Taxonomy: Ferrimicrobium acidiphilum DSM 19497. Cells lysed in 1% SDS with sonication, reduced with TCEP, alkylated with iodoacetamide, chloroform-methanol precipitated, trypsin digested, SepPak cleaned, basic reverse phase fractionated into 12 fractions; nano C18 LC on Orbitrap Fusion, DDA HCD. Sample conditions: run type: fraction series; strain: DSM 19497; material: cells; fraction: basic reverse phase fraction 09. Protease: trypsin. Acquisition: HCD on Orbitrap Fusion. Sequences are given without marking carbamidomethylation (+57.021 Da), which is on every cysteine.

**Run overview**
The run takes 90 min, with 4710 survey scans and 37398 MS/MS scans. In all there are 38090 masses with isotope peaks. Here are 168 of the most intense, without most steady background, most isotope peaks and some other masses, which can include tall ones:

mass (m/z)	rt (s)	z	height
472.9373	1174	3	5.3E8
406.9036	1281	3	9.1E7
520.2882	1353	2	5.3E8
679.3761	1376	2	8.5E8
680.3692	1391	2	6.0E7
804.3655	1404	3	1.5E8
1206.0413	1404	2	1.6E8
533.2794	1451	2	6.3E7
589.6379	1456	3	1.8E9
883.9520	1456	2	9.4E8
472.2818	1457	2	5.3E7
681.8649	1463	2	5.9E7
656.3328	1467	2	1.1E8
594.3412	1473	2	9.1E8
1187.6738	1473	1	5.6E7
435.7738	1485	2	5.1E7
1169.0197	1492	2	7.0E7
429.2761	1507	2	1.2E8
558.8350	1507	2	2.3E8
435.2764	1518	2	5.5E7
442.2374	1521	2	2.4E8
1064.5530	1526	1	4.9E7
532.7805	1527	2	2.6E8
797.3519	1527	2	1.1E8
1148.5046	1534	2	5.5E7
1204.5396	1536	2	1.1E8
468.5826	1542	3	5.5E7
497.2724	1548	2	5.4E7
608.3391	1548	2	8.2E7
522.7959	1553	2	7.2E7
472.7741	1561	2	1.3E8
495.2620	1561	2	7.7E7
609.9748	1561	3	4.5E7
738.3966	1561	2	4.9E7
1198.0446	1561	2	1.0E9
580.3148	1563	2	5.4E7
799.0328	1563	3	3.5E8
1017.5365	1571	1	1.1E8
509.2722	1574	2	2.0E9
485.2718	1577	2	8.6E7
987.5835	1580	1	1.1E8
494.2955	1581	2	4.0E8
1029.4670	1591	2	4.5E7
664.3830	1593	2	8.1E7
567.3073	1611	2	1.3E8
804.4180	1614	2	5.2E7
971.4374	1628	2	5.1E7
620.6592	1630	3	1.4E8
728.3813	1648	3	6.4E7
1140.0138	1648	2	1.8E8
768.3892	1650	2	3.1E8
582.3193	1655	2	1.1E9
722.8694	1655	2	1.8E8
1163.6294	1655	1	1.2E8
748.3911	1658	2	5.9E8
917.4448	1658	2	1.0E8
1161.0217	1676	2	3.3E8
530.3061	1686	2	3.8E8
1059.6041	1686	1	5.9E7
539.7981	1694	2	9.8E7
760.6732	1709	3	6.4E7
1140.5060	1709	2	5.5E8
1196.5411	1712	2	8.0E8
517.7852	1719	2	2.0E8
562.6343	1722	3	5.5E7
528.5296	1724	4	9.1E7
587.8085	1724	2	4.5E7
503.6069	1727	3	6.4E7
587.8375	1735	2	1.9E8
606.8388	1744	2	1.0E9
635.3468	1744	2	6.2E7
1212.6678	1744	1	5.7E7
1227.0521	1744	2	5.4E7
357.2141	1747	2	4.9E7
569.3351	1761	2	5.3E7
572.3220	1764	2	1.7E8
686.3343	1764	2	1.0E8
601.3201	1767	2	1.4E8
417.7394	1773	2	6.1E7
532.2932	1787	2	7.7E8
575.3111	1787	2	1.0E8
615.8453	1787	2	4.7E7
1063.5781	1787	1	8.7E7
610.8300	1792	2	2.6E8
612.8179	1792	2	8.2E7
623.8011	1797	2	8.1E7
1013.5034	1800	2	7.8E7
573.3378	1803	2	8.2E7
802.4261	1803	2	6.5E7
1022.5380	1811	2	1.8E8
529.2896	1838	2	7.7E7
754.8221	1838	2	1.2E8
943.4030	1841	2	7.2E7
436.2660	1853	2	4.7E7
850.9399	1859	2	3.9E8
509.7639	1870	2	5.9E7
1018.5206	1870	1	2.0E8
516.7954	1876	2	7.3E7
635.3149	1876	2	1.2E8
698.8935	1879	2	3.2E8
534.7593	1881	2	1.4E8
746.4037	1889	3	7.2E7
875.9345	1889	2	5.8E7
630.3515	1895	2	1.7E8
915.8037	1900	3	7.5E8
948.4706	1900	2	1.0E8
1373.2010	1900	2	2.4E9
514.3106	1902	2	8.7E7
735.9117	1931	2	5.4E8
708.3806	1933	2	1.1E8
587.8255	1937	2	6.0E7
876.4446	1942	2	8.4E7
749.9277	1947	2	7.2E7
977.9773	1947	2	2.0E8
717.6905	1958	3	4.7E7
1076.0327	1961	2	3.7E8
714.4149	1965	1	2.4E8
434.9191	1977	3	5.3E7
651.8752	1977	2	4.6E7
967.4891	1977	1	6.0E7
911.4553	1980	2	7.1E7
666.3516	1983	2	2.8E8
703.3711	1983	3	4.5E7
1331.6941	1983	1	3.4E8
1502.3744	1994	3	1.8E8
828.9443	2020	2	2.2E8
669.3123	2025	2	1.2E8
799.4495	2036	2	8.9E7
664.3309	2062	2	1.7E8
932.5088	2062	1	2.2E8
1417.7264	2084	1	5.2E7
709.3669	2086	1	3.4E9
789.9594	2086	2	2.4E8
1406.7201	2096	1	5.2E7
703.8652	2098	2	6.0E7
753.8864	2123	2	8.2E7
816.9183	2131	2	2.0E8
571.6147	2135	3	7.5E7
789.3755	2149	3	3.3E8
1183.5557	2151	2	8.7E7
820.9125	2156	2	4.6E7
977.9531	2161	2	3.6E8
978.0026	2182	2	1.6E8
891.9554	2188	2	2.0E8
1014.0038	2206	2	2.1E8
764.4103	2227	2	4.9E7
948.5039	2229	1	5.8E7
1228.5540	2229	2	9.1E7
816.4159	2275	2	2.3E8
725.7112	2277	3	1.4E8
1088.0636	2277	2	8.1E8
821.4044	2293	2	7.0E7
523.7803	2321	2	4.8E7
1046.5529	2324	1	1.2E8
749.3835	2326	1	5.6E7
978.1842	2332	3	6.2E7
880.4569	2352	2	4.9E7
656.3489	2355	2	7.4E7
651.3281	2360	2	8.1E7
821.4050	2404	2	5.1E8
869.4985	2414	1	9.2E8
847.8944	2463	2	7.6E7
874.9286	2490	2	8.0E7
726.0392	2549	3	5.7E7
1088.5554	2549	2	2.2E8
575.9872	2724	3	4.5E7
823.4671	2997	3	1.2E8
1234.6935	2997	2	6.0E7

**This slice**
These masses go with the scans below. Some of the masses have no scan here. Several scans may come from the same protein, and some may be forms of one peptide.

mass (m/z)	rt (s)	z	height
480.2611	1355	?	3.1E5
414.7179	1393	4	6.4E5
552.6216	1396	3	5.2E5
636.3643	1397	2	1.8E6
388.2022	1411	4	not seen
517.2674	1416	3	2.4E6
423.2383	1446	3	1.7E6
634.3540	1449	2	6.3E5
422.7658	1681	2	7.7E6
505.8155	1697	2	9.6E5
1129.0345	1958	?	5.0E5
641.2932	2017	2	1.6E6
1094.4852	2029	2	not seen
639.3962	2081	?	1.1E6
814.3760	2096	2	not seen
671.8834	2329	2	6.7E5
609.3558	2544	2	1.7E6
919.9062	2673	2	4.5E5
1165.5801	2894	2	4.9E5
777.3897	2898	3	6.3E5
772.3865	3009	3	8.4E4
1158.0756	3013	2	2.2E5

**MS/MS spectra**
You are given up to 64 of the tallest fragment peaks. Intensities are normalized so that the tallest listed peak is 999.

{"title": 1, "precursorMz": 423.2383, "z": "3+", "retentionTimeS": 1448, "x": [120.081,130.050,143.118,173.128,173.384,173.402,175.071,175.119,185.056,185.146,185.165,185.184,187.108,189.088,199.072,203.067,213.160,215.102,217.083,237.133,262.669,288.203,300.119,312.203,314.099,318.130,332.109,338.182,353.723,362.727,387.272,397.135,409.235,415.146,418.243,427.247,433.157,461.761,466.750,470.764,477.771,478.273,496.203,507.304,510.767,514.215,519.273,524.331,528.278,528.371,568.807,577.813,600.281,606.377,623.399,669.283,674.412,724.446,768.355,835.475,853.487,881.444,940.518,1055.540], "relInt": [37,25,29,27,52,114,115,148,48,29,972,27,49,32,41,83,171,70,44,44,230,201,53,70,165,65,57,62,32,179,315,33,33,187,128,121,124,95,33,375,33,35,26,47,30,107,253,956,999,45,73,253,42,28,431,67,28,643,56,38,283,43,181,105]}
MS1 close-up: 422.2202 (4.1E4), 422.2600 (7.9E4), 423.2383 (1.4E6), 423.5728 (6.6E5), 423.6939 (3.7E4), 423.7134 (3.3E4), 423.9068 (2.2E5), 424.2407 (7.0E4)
Ions assigned:
- 175.12: y1
- 288.20: y2
- 387.27: y3
- 524.33: y4
- 262.67: y4^2
- 623.40: y5
- 312.20: y5^2
- 724.45: y6
- 362.73: y6^2
- 853.49: y7
- 427.25: y7^2
- 940.52: y8
- 470.76: y8^2
- 1055.54: y9
- 528.28: y9^2
- 577.81: y10^2
- 213.16: b2
- 881.44: b8
- 507.30: y4-17
- 606.38: y5-17
- 353.72: y6-18^2
- 835.48: y7-18
- 418.24: y7-18^2
- 461.76: y8-18^2
- 519.27: y9-18^2
- 568.81: y10-18^2
- 185.17: a2
- 175.07: internal DS-28
- 185.06: internal DS-18
- 187.11: internal VD-28
- 189.09: internal SE-28
- 199.07: internal SE-18
- 203.07: internal DS
- 215.10: internal VD
- 217.08: internal SE
- 237.13: internal VH
- 300.12: internal SET-18
- 314.10: internal DSE-18
- 318.13: internal SET
- 332.11: internal DSE
- 338.18: internal TVH
- 433.16: internal DSET
Best hit: LVDSETVHVLR
Confidence: 99%

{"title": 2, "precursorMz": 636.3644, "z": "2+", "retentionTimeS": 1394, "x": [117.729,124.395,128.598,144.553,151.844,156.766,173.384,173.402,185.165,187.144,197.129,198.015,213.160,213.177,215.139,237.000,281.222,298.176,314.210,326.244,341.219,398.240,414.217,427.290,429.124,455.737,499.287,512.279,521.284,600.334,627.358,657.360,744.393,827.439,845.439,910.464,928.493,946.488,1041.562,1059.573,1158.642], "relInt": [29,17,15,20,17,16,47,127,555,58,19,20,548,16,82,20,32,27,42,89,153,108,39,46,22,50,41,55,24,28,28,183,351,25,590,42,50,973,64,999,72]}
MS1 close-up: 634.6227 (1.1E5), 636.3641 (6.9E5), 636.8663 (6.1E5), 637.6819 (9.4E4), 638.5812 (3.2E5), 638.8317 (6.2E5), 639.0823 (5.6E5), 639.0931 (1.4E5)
Ions assigned:
- 341.22: y3
- 398.24: y4
- 499.29: y5
- 600.33: y6
- 657.36: y7
- 744.39: y8
- 845.44: y9
- 946.49: y10
- 1059.57: y11
- 1158.64: y12
- 213.16: b2
- 326.24: b3
- 427.29: b4
- 827.44: y9-18
- 414.22: y9-18^2
- 1041.56: y11-18
- 521.28: y11-18^2
- 185.17: a2
- 627.36: p-18^2
- 187.14: internal IT-28
- 197.13: internal IT-18
- 215.14: internal IT
- 314.21: internal VIT
Best hit: IVITTSGTTGPPK
Confidence: 99%

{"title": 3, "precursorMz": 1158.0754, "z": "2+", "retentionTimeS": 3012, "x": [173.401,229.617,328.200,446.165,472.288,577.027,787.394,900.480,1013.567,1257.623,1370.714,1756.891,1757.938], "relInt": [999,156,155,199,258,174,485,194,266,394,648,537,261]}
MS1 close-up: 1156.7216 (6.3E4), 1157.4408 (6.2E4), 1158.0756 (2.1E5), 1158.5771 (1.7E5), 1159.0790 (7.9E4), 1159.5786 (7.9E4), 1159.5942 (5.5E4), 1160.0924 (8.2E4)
Ions assigned:
- 472.29: y4
- 787.39: y7
- 900.48: y8
- 1013.57: y9
- 1257.62: y11
- 1370.71: y12
- 1756.89: y16
- 446.17: b4
Best hit: MADQISDAILDEILAQ(+0.98)DPISR
Confidence: 85%

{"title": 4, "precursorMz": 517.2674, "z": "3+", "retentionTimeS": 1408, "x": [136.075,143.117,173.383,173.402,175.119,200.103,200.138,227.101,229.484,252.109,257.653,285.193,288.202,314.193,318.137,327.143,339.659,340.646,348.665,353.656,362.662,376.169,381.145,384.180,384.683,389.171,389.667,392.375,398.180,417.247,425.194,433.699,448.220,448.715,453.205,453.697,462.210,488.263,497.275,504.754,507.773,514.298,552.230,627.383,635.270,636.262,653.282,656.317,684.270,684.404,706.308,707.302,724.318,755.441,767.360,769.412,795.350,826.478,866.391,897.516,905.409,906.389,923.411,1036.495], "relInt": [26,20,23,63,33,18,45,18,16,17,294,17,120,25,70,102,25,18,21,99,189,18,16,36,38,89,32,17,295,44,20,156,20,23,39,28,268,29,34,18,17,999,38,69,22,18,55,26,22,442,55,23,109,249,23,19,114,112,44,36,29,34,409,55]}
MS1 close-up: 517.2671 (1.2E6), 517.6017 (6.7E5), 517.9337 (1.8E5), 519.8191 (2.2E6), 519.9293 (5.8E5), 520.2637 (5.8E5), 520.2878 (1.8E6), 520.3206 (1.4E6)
Ions assigned:
- 175.12: y1
- 288.20: y2
- 417.25: y3
- 514.30: y4
- 257.65: y4^2
- 627.38: y5
- 314.19: y5^2
- 684.40: y6
- 755.44: y7
- 826.48: y8
- 897.52: y9
- 252.11: b2
- 389.17: b3
- 552.23: b4
- 653.28: b5
- 327.14: b5^2
- 724.32: b6
- 362.66: b6^2
- 795.35: b7
- 398.18: b7^2
- 866.39: b8
- 433.70: b8^2
- 923.41: b9
- 462.21: b9^2
- 1036.50: b10
- 497.28: y4-17
- 635.27: b5-18
- 318.14: b5-18^2
- 706.31: b6-18
- 353.66: b6-18^2
- 389.67: b7-17^2
- 905.41: b9-18
- 906.39: b9-17
- 453.21: b9-18^2
- 453.70: b9-17^2
- 767.36: a7
- 200.10: internal AAG
- 227.10: internal PE
- 136.08: imm Y
Best hit: NHHYTAAAGLPELR
Confidence: 99%

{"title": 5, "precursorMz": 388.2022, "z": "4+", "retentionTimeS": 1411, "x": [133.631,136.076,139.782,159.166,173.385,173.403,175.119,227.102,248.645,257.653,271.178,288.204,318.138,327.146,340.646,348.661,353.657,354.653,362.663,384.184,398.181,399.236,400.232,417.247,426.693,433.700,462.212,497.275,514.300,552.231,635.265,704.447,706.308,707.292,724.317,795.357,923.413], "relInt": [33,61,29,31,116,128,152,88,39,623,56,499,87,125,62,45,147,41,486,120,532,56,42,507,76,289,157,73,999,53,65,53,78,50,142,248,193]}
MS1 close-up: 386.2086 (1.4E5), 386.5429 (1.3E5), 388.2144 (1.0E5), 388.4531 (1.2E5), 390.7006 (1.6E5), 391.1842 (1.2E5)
The same neutral mass as scan 4, at another charge and at about the same time. Shared peaks include that scan's b8^2, b9, b9^2, y1, y2, y3, y4 and y4^2.
Ions assigned:
- 175.12: y1
- 288.20: y2
- 417.25: y3
- 514.30: y4
- 257.65: y4^2
- 552.23: b4
- 327.15: b5^2
- 724.32: b6
- 362.66: b6^2
- 795.36: b7
- 398.18: b7^2
- 433.70: b8^2
- 923.41: b9
- 462.21: b9^2
- 271.18: y2-17
- 399.24: y3-18
- 497.28: y4-17
- 248.65: y4-18^2
- 635.27: b5-18
- 318.14: b5-18^2
- 706.31: b6-18
- 707.29: b6-17
- 353.66: b6-18^2
- 227.10: internal PE
- 136.08: imm Y
Best hit: NHHYTAAAGLPELR
Confidence: 99%

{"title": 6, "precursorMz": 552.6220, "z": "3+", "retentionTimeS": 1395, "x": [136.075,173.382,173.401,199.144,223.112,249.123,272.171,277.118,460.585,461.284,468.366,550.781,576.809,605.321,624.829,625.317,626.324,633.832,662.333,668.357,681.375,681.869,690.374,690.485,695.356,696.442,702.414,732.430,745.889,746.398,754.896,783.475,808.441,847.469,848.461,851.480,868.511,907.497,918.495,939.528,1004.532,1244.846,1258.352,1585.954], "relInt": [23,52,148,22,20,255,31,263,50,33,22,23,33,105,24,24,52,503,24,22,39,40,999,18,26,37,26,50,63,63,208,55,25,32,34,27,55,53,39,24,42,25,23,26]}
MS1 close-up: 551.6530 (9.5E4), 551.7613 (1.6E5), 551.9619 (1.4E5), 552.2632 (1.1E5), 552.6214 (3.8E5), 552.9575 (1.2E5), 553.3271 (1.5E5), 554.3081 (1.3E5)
Ions assigned:
- 461.28: y4
- 732.43: y7
- 847.47: y8
- 918.50: y9
- 576.81: y11^2
- 605.32: y12^2
- 633.83: y13^2
- 690.37: y14^2
- 460.59: y14^3
- 754.90: y15^2
- 277.12: b2
- 624.83: y13-18^2
- 625.32: y13-17^2
- 681.38: y14-18^2
- 745.89: y15-18^2
- 249.12: a2
- 746.40: y15-18^2 iso1
Best hit: FEIGGPHADTGLTGRK
Confidence: 99%

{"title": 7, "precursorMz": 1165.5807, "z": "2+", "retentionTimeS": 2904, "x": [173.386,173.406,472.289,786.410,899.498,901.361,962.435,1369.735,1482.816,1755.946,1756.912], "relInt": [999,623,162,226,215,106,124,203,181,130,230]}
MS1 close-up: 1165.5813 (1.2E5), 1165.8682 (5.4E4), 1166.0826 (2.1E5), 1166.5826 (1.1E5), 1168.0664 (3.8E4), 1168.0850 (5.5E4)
Ions assigned:
- 472.29: y4
- 786.41: y7
- 899.50: y8
- 1369.74: y12
- 1482.82: y13
Best hit: M(+15.99)ADQISDAILDEILAQDPISR
Confidence: 90%

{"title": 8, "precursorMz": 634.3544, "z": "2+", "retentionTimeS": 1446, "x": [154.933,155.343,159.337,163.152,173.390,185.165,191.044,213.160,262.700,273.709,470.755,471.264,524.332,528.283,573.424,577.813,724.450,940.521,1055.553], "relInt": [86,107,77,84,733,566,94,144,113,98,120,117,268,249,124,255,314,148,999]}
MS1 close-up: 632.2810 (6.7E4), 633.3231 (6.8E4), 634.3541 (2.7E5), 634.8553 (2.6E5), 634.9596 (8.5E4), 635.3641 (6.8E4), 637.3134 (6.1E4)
The same neutral mass as scan 1, at another charge and at about the same time. Recurring here: scan 1's b2, y4, y6, y8, y9, y9^2 and y10^2.
Ions assigned:
- 524.33: y4
- 724.45: y6
- 940.52: y8
- 1055.55: y9
- 528.28: y9^2
- 577.81: y10^2
- 213.16: b2
- 185.17: a2
Best hit: LVDSETVHVLR
Confidence: 99%

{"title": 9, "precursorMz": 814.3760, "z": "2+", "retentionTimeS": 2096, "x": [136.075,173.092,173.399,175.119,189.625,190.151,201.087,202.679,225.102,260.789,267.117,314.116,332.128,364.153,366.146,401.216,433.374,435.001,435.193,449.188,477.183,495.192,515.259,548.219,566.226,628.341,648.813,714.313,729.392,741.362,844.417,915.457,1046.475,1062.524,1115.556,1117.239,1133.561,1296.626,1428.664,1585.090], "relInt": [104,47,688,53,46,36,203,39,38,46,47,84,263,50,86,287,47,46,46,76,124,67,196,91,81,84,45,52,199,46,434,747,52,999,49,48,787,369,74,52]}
Ions assigned:
- 175.12: y1
- 401.22: y3
- 515.26: y4
- 628.34: y5
- 729.39: y6
- 844.42: y7
- 915.46: y8
- 1062.52: y9
- 1133.56: y10
- 1296.63: y11
- 648.81: y11^2
- 201.09: b2
- 332.13: b3
- 495.19: b4
- 566.23: b5
- 1115.56: y10-18
- 314.12: b3-18
- 477.18: b4-18
- 548.22: b5-18
- 173.09: a2
- 366.15: internal AMY
- 136.08: imm Y
Best hit: EAMYAFADTLNPER
Confidence: 99%

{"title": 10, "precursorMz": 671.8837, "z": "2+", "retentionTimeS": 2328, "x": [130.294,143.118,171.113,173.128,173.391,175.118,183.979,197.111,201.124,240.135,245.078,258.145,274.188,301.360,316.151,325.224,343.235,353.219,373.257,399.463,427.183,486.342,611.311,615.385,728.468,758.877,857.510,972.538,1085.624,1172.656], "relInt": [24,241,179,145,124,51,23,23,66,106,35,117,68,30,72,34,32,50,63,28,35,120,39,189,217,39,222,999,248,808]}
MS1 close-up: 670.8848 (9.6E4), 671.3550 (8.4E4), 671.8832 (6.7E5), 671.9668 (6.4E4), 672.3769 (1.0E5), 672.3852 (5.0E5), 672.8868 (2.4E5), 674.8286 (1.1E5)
Ions assigned:
- 175.12: y1
- 274.19: y2
- 373.26: y3
- 486.34: y4
- 615.39: y5
- 728.47: y6
- 857.51: y7
- 972.54: y8
- 1085.62: y9
- 1172.66: y10
- 171.11: b2
- 258.15: b3
- 240.14: b3-18
- 353.22: b4-18
- 143.12: a2
- 173.13: internal SI-28
- 201.12: internal SI
- 245.08: internal DE
- 316.15: internal SID
Best hit: AVSIDELELVVR
Confidence: 99%

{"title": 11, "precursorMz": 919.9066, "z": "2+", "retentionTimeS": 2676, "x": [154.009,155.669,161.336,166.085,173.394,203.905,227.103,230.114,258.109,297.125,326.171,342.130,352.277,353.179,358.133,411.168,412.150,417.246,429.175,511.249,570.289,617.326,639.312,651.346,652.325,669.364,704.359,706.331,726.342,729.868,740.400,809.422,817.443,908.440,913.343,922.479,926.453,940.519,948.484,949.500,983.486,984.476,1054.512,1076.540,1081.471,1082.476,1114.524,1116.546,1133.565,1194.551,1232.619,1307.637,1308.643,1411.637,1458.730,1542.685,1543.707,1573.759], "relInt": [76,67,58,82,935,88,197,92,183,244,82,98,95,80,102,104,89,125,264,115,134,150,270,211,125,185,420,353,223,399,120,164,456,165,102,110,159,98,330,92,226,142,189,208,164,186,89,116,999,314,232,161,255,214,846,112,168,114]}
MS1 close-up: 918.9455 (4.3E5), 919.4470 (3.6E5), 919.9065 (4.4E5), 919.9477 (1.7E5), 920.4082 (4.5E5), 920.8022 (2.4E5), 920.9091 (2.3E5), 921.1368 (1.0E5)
Ions assigned:
- 166.09: y1
- 297.13: y2
- 913.34: y9
- 429.18: b5
- 639.31: b7
- 726.34: b8
- 926.45: b10
- 983.49: b11
- 1054.51: b12
- 1411.64: b16
- 1542.69: b17
- 411.17: b5-18
- 412.15: b5-17
- 908.44: b10-18
- 326.17: internal DPL
- 358.13: internal GQGD
Best hit: AGQGDPLSSLGAGDQGMMF
Confidence: 99%

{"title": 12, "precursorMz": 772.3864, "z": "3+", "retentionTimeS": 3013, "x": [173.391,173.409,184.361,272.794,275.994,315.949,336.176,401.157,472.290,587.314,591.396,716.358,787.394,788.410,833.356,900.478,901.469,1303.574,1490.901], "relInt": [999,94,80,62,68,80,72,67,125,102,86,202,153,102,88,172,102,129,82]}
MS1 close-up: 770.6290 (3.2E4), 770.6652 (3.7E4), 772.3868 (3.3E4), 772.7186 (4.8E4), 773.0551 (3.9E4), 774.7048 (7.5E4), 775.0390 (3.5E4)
Same neutral mass as scan 3, at another charge and at about the same time. Shared peaks include that scan's y4, y7 and y8.
Ions assigned:
- 472.29: y4
- 587.31: y5
- 716.36: y6
- 787.39: y7
- 900.48: y8
Best hit: MADQISDAILDEILAQ(+0.98)DPISR
Confidence: 90%

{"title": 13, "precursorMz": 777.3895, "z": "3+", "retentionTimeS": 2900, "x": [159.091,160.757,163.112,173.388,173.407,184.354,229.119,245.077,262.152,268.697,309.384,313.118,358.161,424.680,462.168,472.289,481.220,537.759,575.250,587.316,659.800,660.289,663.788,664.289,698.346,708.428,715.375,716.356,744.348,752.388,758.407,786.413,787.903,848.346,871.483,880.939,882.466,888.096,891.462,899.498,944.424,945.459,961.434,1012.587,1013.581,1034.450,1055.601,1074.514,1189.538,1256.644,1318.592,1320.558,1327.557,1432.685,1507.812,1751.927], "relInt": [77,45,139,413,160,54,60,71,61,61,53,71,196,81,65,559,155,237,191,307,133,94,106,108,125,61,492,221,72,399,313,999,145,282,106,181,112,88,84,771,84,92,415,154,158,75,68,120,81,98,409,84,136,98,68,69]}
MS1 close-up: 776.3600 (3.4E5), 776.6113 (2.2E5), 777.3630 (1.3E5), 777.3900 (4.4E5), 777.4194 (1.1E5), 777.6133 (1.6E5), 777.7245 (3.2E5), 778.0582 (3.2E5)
The same neutral mass as scan 7, in a different charge state and at about the same time. Recurring here: scan 7's y4, y7 and y8.
Ions assigned:
- 262.15: y2
- 472.29: y4
- 587.32: y5
- 715.38: y6
- 786.41: y7
- 899.50: y8
- 1012.59: y9
- 1256.64: y11
- 462.17: b4
- 575.25: b5
- 848.35: b8
- 961.43: b9
- 1074.51: b10
- 1189.54: b11
- 1318.59: b12
- 698.35: y6-17
- 882.47: y8-17
- 229.12: internal LD
- 245.08: internal DE
- 358.16: internal LDE
Best hit: M(+15.99)ADQISDAILDEILAQDPISR
Confidence: 99%

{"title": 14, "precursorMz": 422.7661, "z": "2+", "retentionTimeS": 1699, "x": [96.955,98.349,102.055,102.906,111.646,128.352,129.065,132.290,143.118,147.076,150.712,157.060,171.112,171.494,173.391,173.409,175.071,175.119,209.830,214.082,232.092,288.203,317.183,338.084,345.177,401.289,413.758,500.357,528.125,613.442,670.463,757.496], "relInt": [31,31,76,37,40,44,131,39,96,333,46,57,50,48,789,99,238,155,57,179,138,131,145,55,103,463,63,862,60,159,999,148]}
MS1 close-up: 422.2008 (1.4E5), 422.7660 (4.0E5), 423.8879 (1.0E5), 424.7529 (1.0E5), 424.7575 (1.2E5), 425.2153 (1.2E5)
Ions assigned:
- 175.12: y1
- 288.20: y2
- 401.29: y3
- 500.36: y4
- 613.44: y5
- 670.46: y6
- 757.50: y7
- 175.07: b2
- 232.09: b3
- 345.18: b4
- 157.06: b2-18
- 214.08: b3-18
- 147.08: a2
- 317.18: a4
- 413.76: p-18^2
- 143.12: internal GL-28
- 171.11: internal GL
Best hit: SSGLVILR
Confidence: 99%

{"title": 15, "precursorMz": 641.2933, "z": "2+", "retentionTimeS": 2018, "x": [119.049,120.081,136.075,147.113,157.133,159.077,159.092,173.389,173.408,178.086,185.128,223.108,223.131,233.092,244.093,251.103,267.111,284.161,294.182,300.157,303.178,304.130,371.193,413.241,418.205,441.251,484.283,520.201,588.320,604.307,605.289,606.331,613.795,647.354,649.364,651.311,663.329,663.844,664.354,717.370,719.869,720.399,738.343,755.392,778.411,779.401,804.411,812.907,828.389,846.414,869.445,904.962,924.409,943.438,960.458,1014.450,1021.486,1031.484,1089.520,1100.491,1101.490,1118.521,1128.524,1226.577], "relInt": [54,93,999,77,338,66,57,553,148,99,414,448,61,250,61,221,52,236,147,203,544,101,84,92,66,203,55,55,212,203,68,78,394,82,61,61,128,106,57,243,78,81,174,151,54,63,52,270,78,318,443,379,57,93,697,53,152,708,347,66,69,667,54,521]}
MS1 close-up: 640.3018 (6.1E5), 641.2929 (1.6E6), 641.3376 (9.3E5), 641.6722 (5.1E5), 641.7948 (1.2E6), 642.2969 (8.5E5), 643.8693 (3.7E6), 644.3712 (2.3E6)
Ions assigned:
- 147.11: y1
- 294.18: y2
- 441.25: y3
- 588.32: y4
- 717.37: y5
- 846.41: y6
- 960.46: y7
- 1031.48: y8
- 1118.52: y9
- 251.10: b2
- 828.39: y6-18
- 1014.45: y8-17
- 1101.49: y9-17
- 233.09: b2-18
- 304.13: b3-18
- 223.11: a2
- 159.08: internal SA
- 244.09: internal NE
- 120.08: imm F
- 136.08: imm Y
Best hit: YSANEEFFFK
Confidence: 99%

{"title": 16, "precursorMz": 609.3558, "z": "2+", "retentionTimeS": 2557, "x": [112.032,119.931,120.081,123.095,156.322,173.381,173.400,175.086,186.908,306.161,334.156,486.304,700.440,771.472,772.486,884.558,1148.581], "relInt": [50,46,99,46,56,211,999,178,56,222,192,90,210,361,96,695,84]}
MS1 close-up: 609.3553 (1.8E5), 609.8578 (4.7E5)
Ions assigned:
- 486.30: y4
- 700.44: y6
- 771.47: y7
- 884.56: y8
- 334.16: b2
- 306.16: a2
- 120.08: imm F
Best hit: FWLATLTIPR
Confidence: 90%

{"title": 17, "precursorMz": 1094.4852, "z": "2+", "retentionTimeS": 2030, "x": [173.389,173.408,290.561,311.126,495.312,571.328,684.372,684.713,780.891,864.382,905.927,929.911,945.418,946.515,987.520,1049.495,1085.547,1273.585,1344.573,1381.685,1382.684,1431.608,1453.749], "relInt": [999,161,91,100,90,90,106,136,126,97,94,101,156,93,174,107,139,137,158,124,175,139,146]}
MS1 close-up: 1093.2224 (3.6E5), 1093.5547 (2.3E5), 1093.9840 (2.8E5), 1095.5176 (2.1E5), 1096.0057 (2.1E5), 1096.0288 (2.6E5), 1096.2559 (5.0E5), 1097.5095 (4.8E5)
Ions assigned: none
Best hit: unidentified

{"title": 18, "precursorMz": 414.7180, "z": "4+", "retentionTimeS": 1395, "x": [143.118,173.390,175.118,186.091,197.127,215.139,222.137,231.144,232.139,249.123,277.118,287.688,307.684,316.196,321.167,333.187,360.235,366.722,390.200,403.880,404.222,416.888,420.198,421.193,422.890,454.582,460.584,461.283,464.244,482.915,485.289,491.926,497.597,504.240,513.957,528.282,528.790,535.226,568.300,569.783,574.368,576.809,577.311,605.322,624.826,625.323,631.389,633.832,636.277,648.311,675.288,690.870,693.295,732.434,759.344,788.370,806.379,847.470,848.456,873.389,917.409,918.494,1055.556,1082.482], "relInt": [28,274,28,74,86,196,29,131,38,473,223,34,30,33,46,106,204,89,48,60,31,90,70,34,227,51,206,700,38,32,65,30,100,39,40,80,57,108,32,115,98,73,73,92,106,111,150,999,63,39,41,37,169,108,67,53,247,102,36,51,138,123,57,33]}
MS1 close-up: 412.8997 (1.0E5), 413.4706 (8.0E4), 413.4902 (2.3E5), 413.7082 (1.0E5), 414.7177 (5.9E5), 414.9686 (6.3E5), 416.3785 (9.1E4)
Same neutral mass as scan 6, at another charge and at about the same time. Shared peaks include that scan's y4, y7, y8, y9, y11^2, y12^2, y13^2 and y14^3.
Ions assigned:
- 360.24: y3
- 461.28: y4
- 231.14: y4^2
- 574.37: y5
- 287.69: y5^2
- 631.39: y6
- 316.20: y6^2
- 732.43: y7
- 366.72: y7^2
- 847.47: y8
- 918.49: y9
- 1055.56: y10
- 528.28: y10^2
- 576.81: y11^2
- 605.32: y12^2
- 403.88: y12^3
- 633.83: y13^2
- 422.89: y13^3
- 460.58: y14^3
- 277.12: b2
- 390.20: b3
- 504.24: b5
- 1082.48: b11
- 222.14: y4-18^2
- 307.68: y6-17^2
- 568.30: y11-17^2
- 624.83: y13-18^2
- 625.32: y13-17^2
- 249.12: a2
- 197.13: internal LT-18
- 215.14: internal LT
- 577.31: y11^2 iso1
Best hit: FEIGGPHADTGLTGRK
Confidence: 99%

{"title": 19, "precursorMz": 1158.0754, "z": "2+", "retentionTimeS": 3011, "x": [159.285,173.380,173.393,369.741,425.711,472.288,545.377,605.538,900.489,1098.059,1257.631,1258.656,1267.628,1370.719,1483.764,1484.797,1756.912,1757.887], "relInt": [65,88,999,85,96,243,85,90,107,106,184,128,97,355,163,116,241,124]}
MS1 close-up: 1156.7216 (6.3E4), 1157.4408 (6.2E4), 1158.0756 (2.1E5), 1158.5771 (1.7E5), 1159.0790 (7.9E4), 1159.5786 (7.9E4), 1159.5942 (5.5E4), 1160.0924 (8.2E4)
Same precursor as scan 3 and at about the same time. Shared peaks include that scan's y4, y8, y11, y12 and y16.
Ions assigned:
- 472.29: y4
- 900.49: y8
- 1257.63: y11
- 1370.72: y12
- 1756.91: y16
Best hit: MADQISDAILDEILAQ(+0.98)DPISR
Confidence: 85%

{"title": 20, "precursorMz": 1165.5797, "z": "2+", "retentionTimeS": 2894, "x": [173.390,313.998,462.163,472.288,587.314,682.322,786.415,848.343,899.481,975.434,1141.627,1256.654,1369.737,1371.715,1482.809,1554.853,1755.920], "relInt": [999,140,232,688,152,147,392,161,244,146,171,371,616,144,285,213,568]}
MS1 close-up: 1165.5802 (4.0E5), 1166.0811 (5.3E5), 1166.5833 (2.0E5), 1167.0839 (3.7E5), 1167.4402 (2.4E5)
The same neutral mass as scan 13, in a different charge state and at about the same time. The peaks in common include scan 13's b4, b8, y4, y5, y7, y8 and y11.
Ions assigned:
- 472.29: y4
- 587.31: y5
- 786.42: y7
- 899.48: y8
- 1141.63: y10
- 1256.65: y11
- 1369.74: y12
- 1482.81: y13
- 1755.92: y16
- 462.16: b4
- 848.34: b8
Best hit: M(+15.99)ADQISDAILDEILAQDPISR
Confidence: 99%

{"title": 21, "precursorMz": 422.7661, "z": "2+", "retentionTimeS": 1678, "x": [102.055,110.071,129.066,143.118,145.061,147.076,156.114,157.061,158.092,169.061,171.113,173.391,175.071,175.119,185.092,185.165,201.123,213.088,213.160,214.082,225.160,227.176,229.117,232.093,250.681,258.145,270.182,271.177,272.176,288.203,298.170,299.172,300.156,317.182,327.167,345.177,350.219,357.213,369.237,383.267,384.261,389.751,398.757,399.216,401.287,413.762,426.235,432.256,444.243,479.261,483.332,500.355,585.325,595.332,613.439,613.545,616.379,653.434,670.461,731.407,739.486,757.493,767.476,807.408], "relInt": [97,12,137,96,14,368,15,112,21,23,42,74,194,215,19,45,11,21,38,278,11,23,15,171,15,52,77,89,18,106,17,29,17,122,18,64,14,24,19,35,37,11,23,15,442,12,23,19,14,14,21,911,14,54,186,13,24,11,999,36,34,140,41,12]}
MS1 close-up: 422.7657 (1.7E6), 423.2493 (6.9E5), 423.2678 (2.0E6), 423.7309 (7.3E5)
The same precursor as scan 14 and at about the same time. Recurring here: scan 14's b4, y1, y2, y3, y4, y5, y6 and y7.
Ions assigned:
- 175.12: y1
- 288.20: y2
- 401.29: y3
- 500.36: y4
- 250.68: y4^2
- 613.44: y5
- 670.46: y6
- 757.49: y7
- 175.07: b2
- 232.09: b3
- 345.18: b4
- 444.24: b5
- 158.09: y1-17
- 271.18: y2-17
- 384.26: y3-17
- 483.33: y4-17
- 653.43: y6-17
- 739.49: y7-18
- 157.06: b2-18
- 214.08: b3-18
- 327.17: b4-18
- 426.24: b5-18
- 147.08: a2
- 317.18: a4
- 413.76: p-18^2
- 143.12: internal GL-28
- 145.06: internal SG
- 171.11: internal GL
- 185.17: internal LV-28
- 213.16: internal LV
- 227.18: internal IL
- 258.15: internal SGL
- 270.18: internal GLV
- 357.21: internal SGLV
- 383.27: internal GLVI
Best hit: SSGLVILR
Confidence: 99%

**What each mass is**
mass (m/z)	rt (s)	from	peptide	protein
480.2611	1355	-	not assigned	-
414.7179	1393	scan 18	FEIGGPHADTGLTGRK	metK
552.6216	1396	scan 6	FEIGGPHADTGLTGRK	metK
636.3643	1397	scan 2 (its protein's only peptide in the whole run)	IVITTSGTTGPPK	fadK1 (rests on one peptide)
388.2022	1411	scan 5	NHHYTAAAGLPELR	Aminotransferase (A0A0D8FWK7)
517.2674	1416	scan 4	NHHYTAAAGLPELR	Aminotransferase (A0A0D8FWK7)
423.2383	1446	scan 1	LVDSETVHVLR	8-oxoguanine deaminase (A0A0D8FUH7)
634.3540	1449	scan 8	LVDSETVHVLR	8-oxoguanine deaminase (A0A0D8FUH7)
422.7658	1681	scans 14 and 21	SSGLVILR	Bacterial membrane protein YfhO (A0A0D8FVE5)
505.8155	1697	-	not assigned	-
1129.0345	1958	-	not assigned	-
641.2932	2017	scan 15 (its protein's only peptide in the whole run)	YSANEEFFFK	TIGR04255 family protein (A0A0D8FTJ7) (rests on one peptide)
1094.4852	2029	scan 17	not assigned	-
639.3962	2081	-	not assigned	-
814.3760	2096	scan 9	EAMYAFADTLNPER	8-oxoguanine deaminase (A0A0D8FUH7)
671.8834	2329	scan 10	AVSIDELELVVR	8-oxoguanine deaminase (A0A0D8FUH7)
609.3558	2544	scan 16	FWLATLTIPR	Bacterial membrane protein YfhO (A0A0D8FVE5)
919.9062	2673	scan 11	AGQGDPLSSLGAGDQGMMF	metK
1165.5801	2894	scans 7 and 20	M(+15.99)ADQISDAILDEILAQDPISR	metK
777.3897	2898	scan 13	M(+15.99)ADQISDAILDEILAQDPISR	metK
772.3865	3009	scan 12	MADQISDAILDEILAQ(+0.98)DPISR	metK
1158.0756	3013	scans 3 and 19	MADQISDAILDEILAQ(+0.98)DPISR	metK

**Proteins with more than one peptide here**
- Scans 1, 8, 9 and 10: 3 peptides of 8-oxoguanine deaminase (FEAC_12620, A0A0D8FUH7). These scans cover residues 77-90, 188-198 and 205-216 of its 435 residues.
- Scans 3, 6, 7, 11, 12, 13, 18, 19 and 20: 3 peptides of S-adenosylmethionine synthase (metK, A0A0D8FST6). These scans cover residues 19-39, 115-133 and 241-256 of its 395 residues.
- Scans 14, 16 and 21: 2 peptides of Bacterial membrane protein YfhO (FEAC_09650, A0A0D8FVE5). These scans cover residues 287-296 and 716-723 of its 816 residues.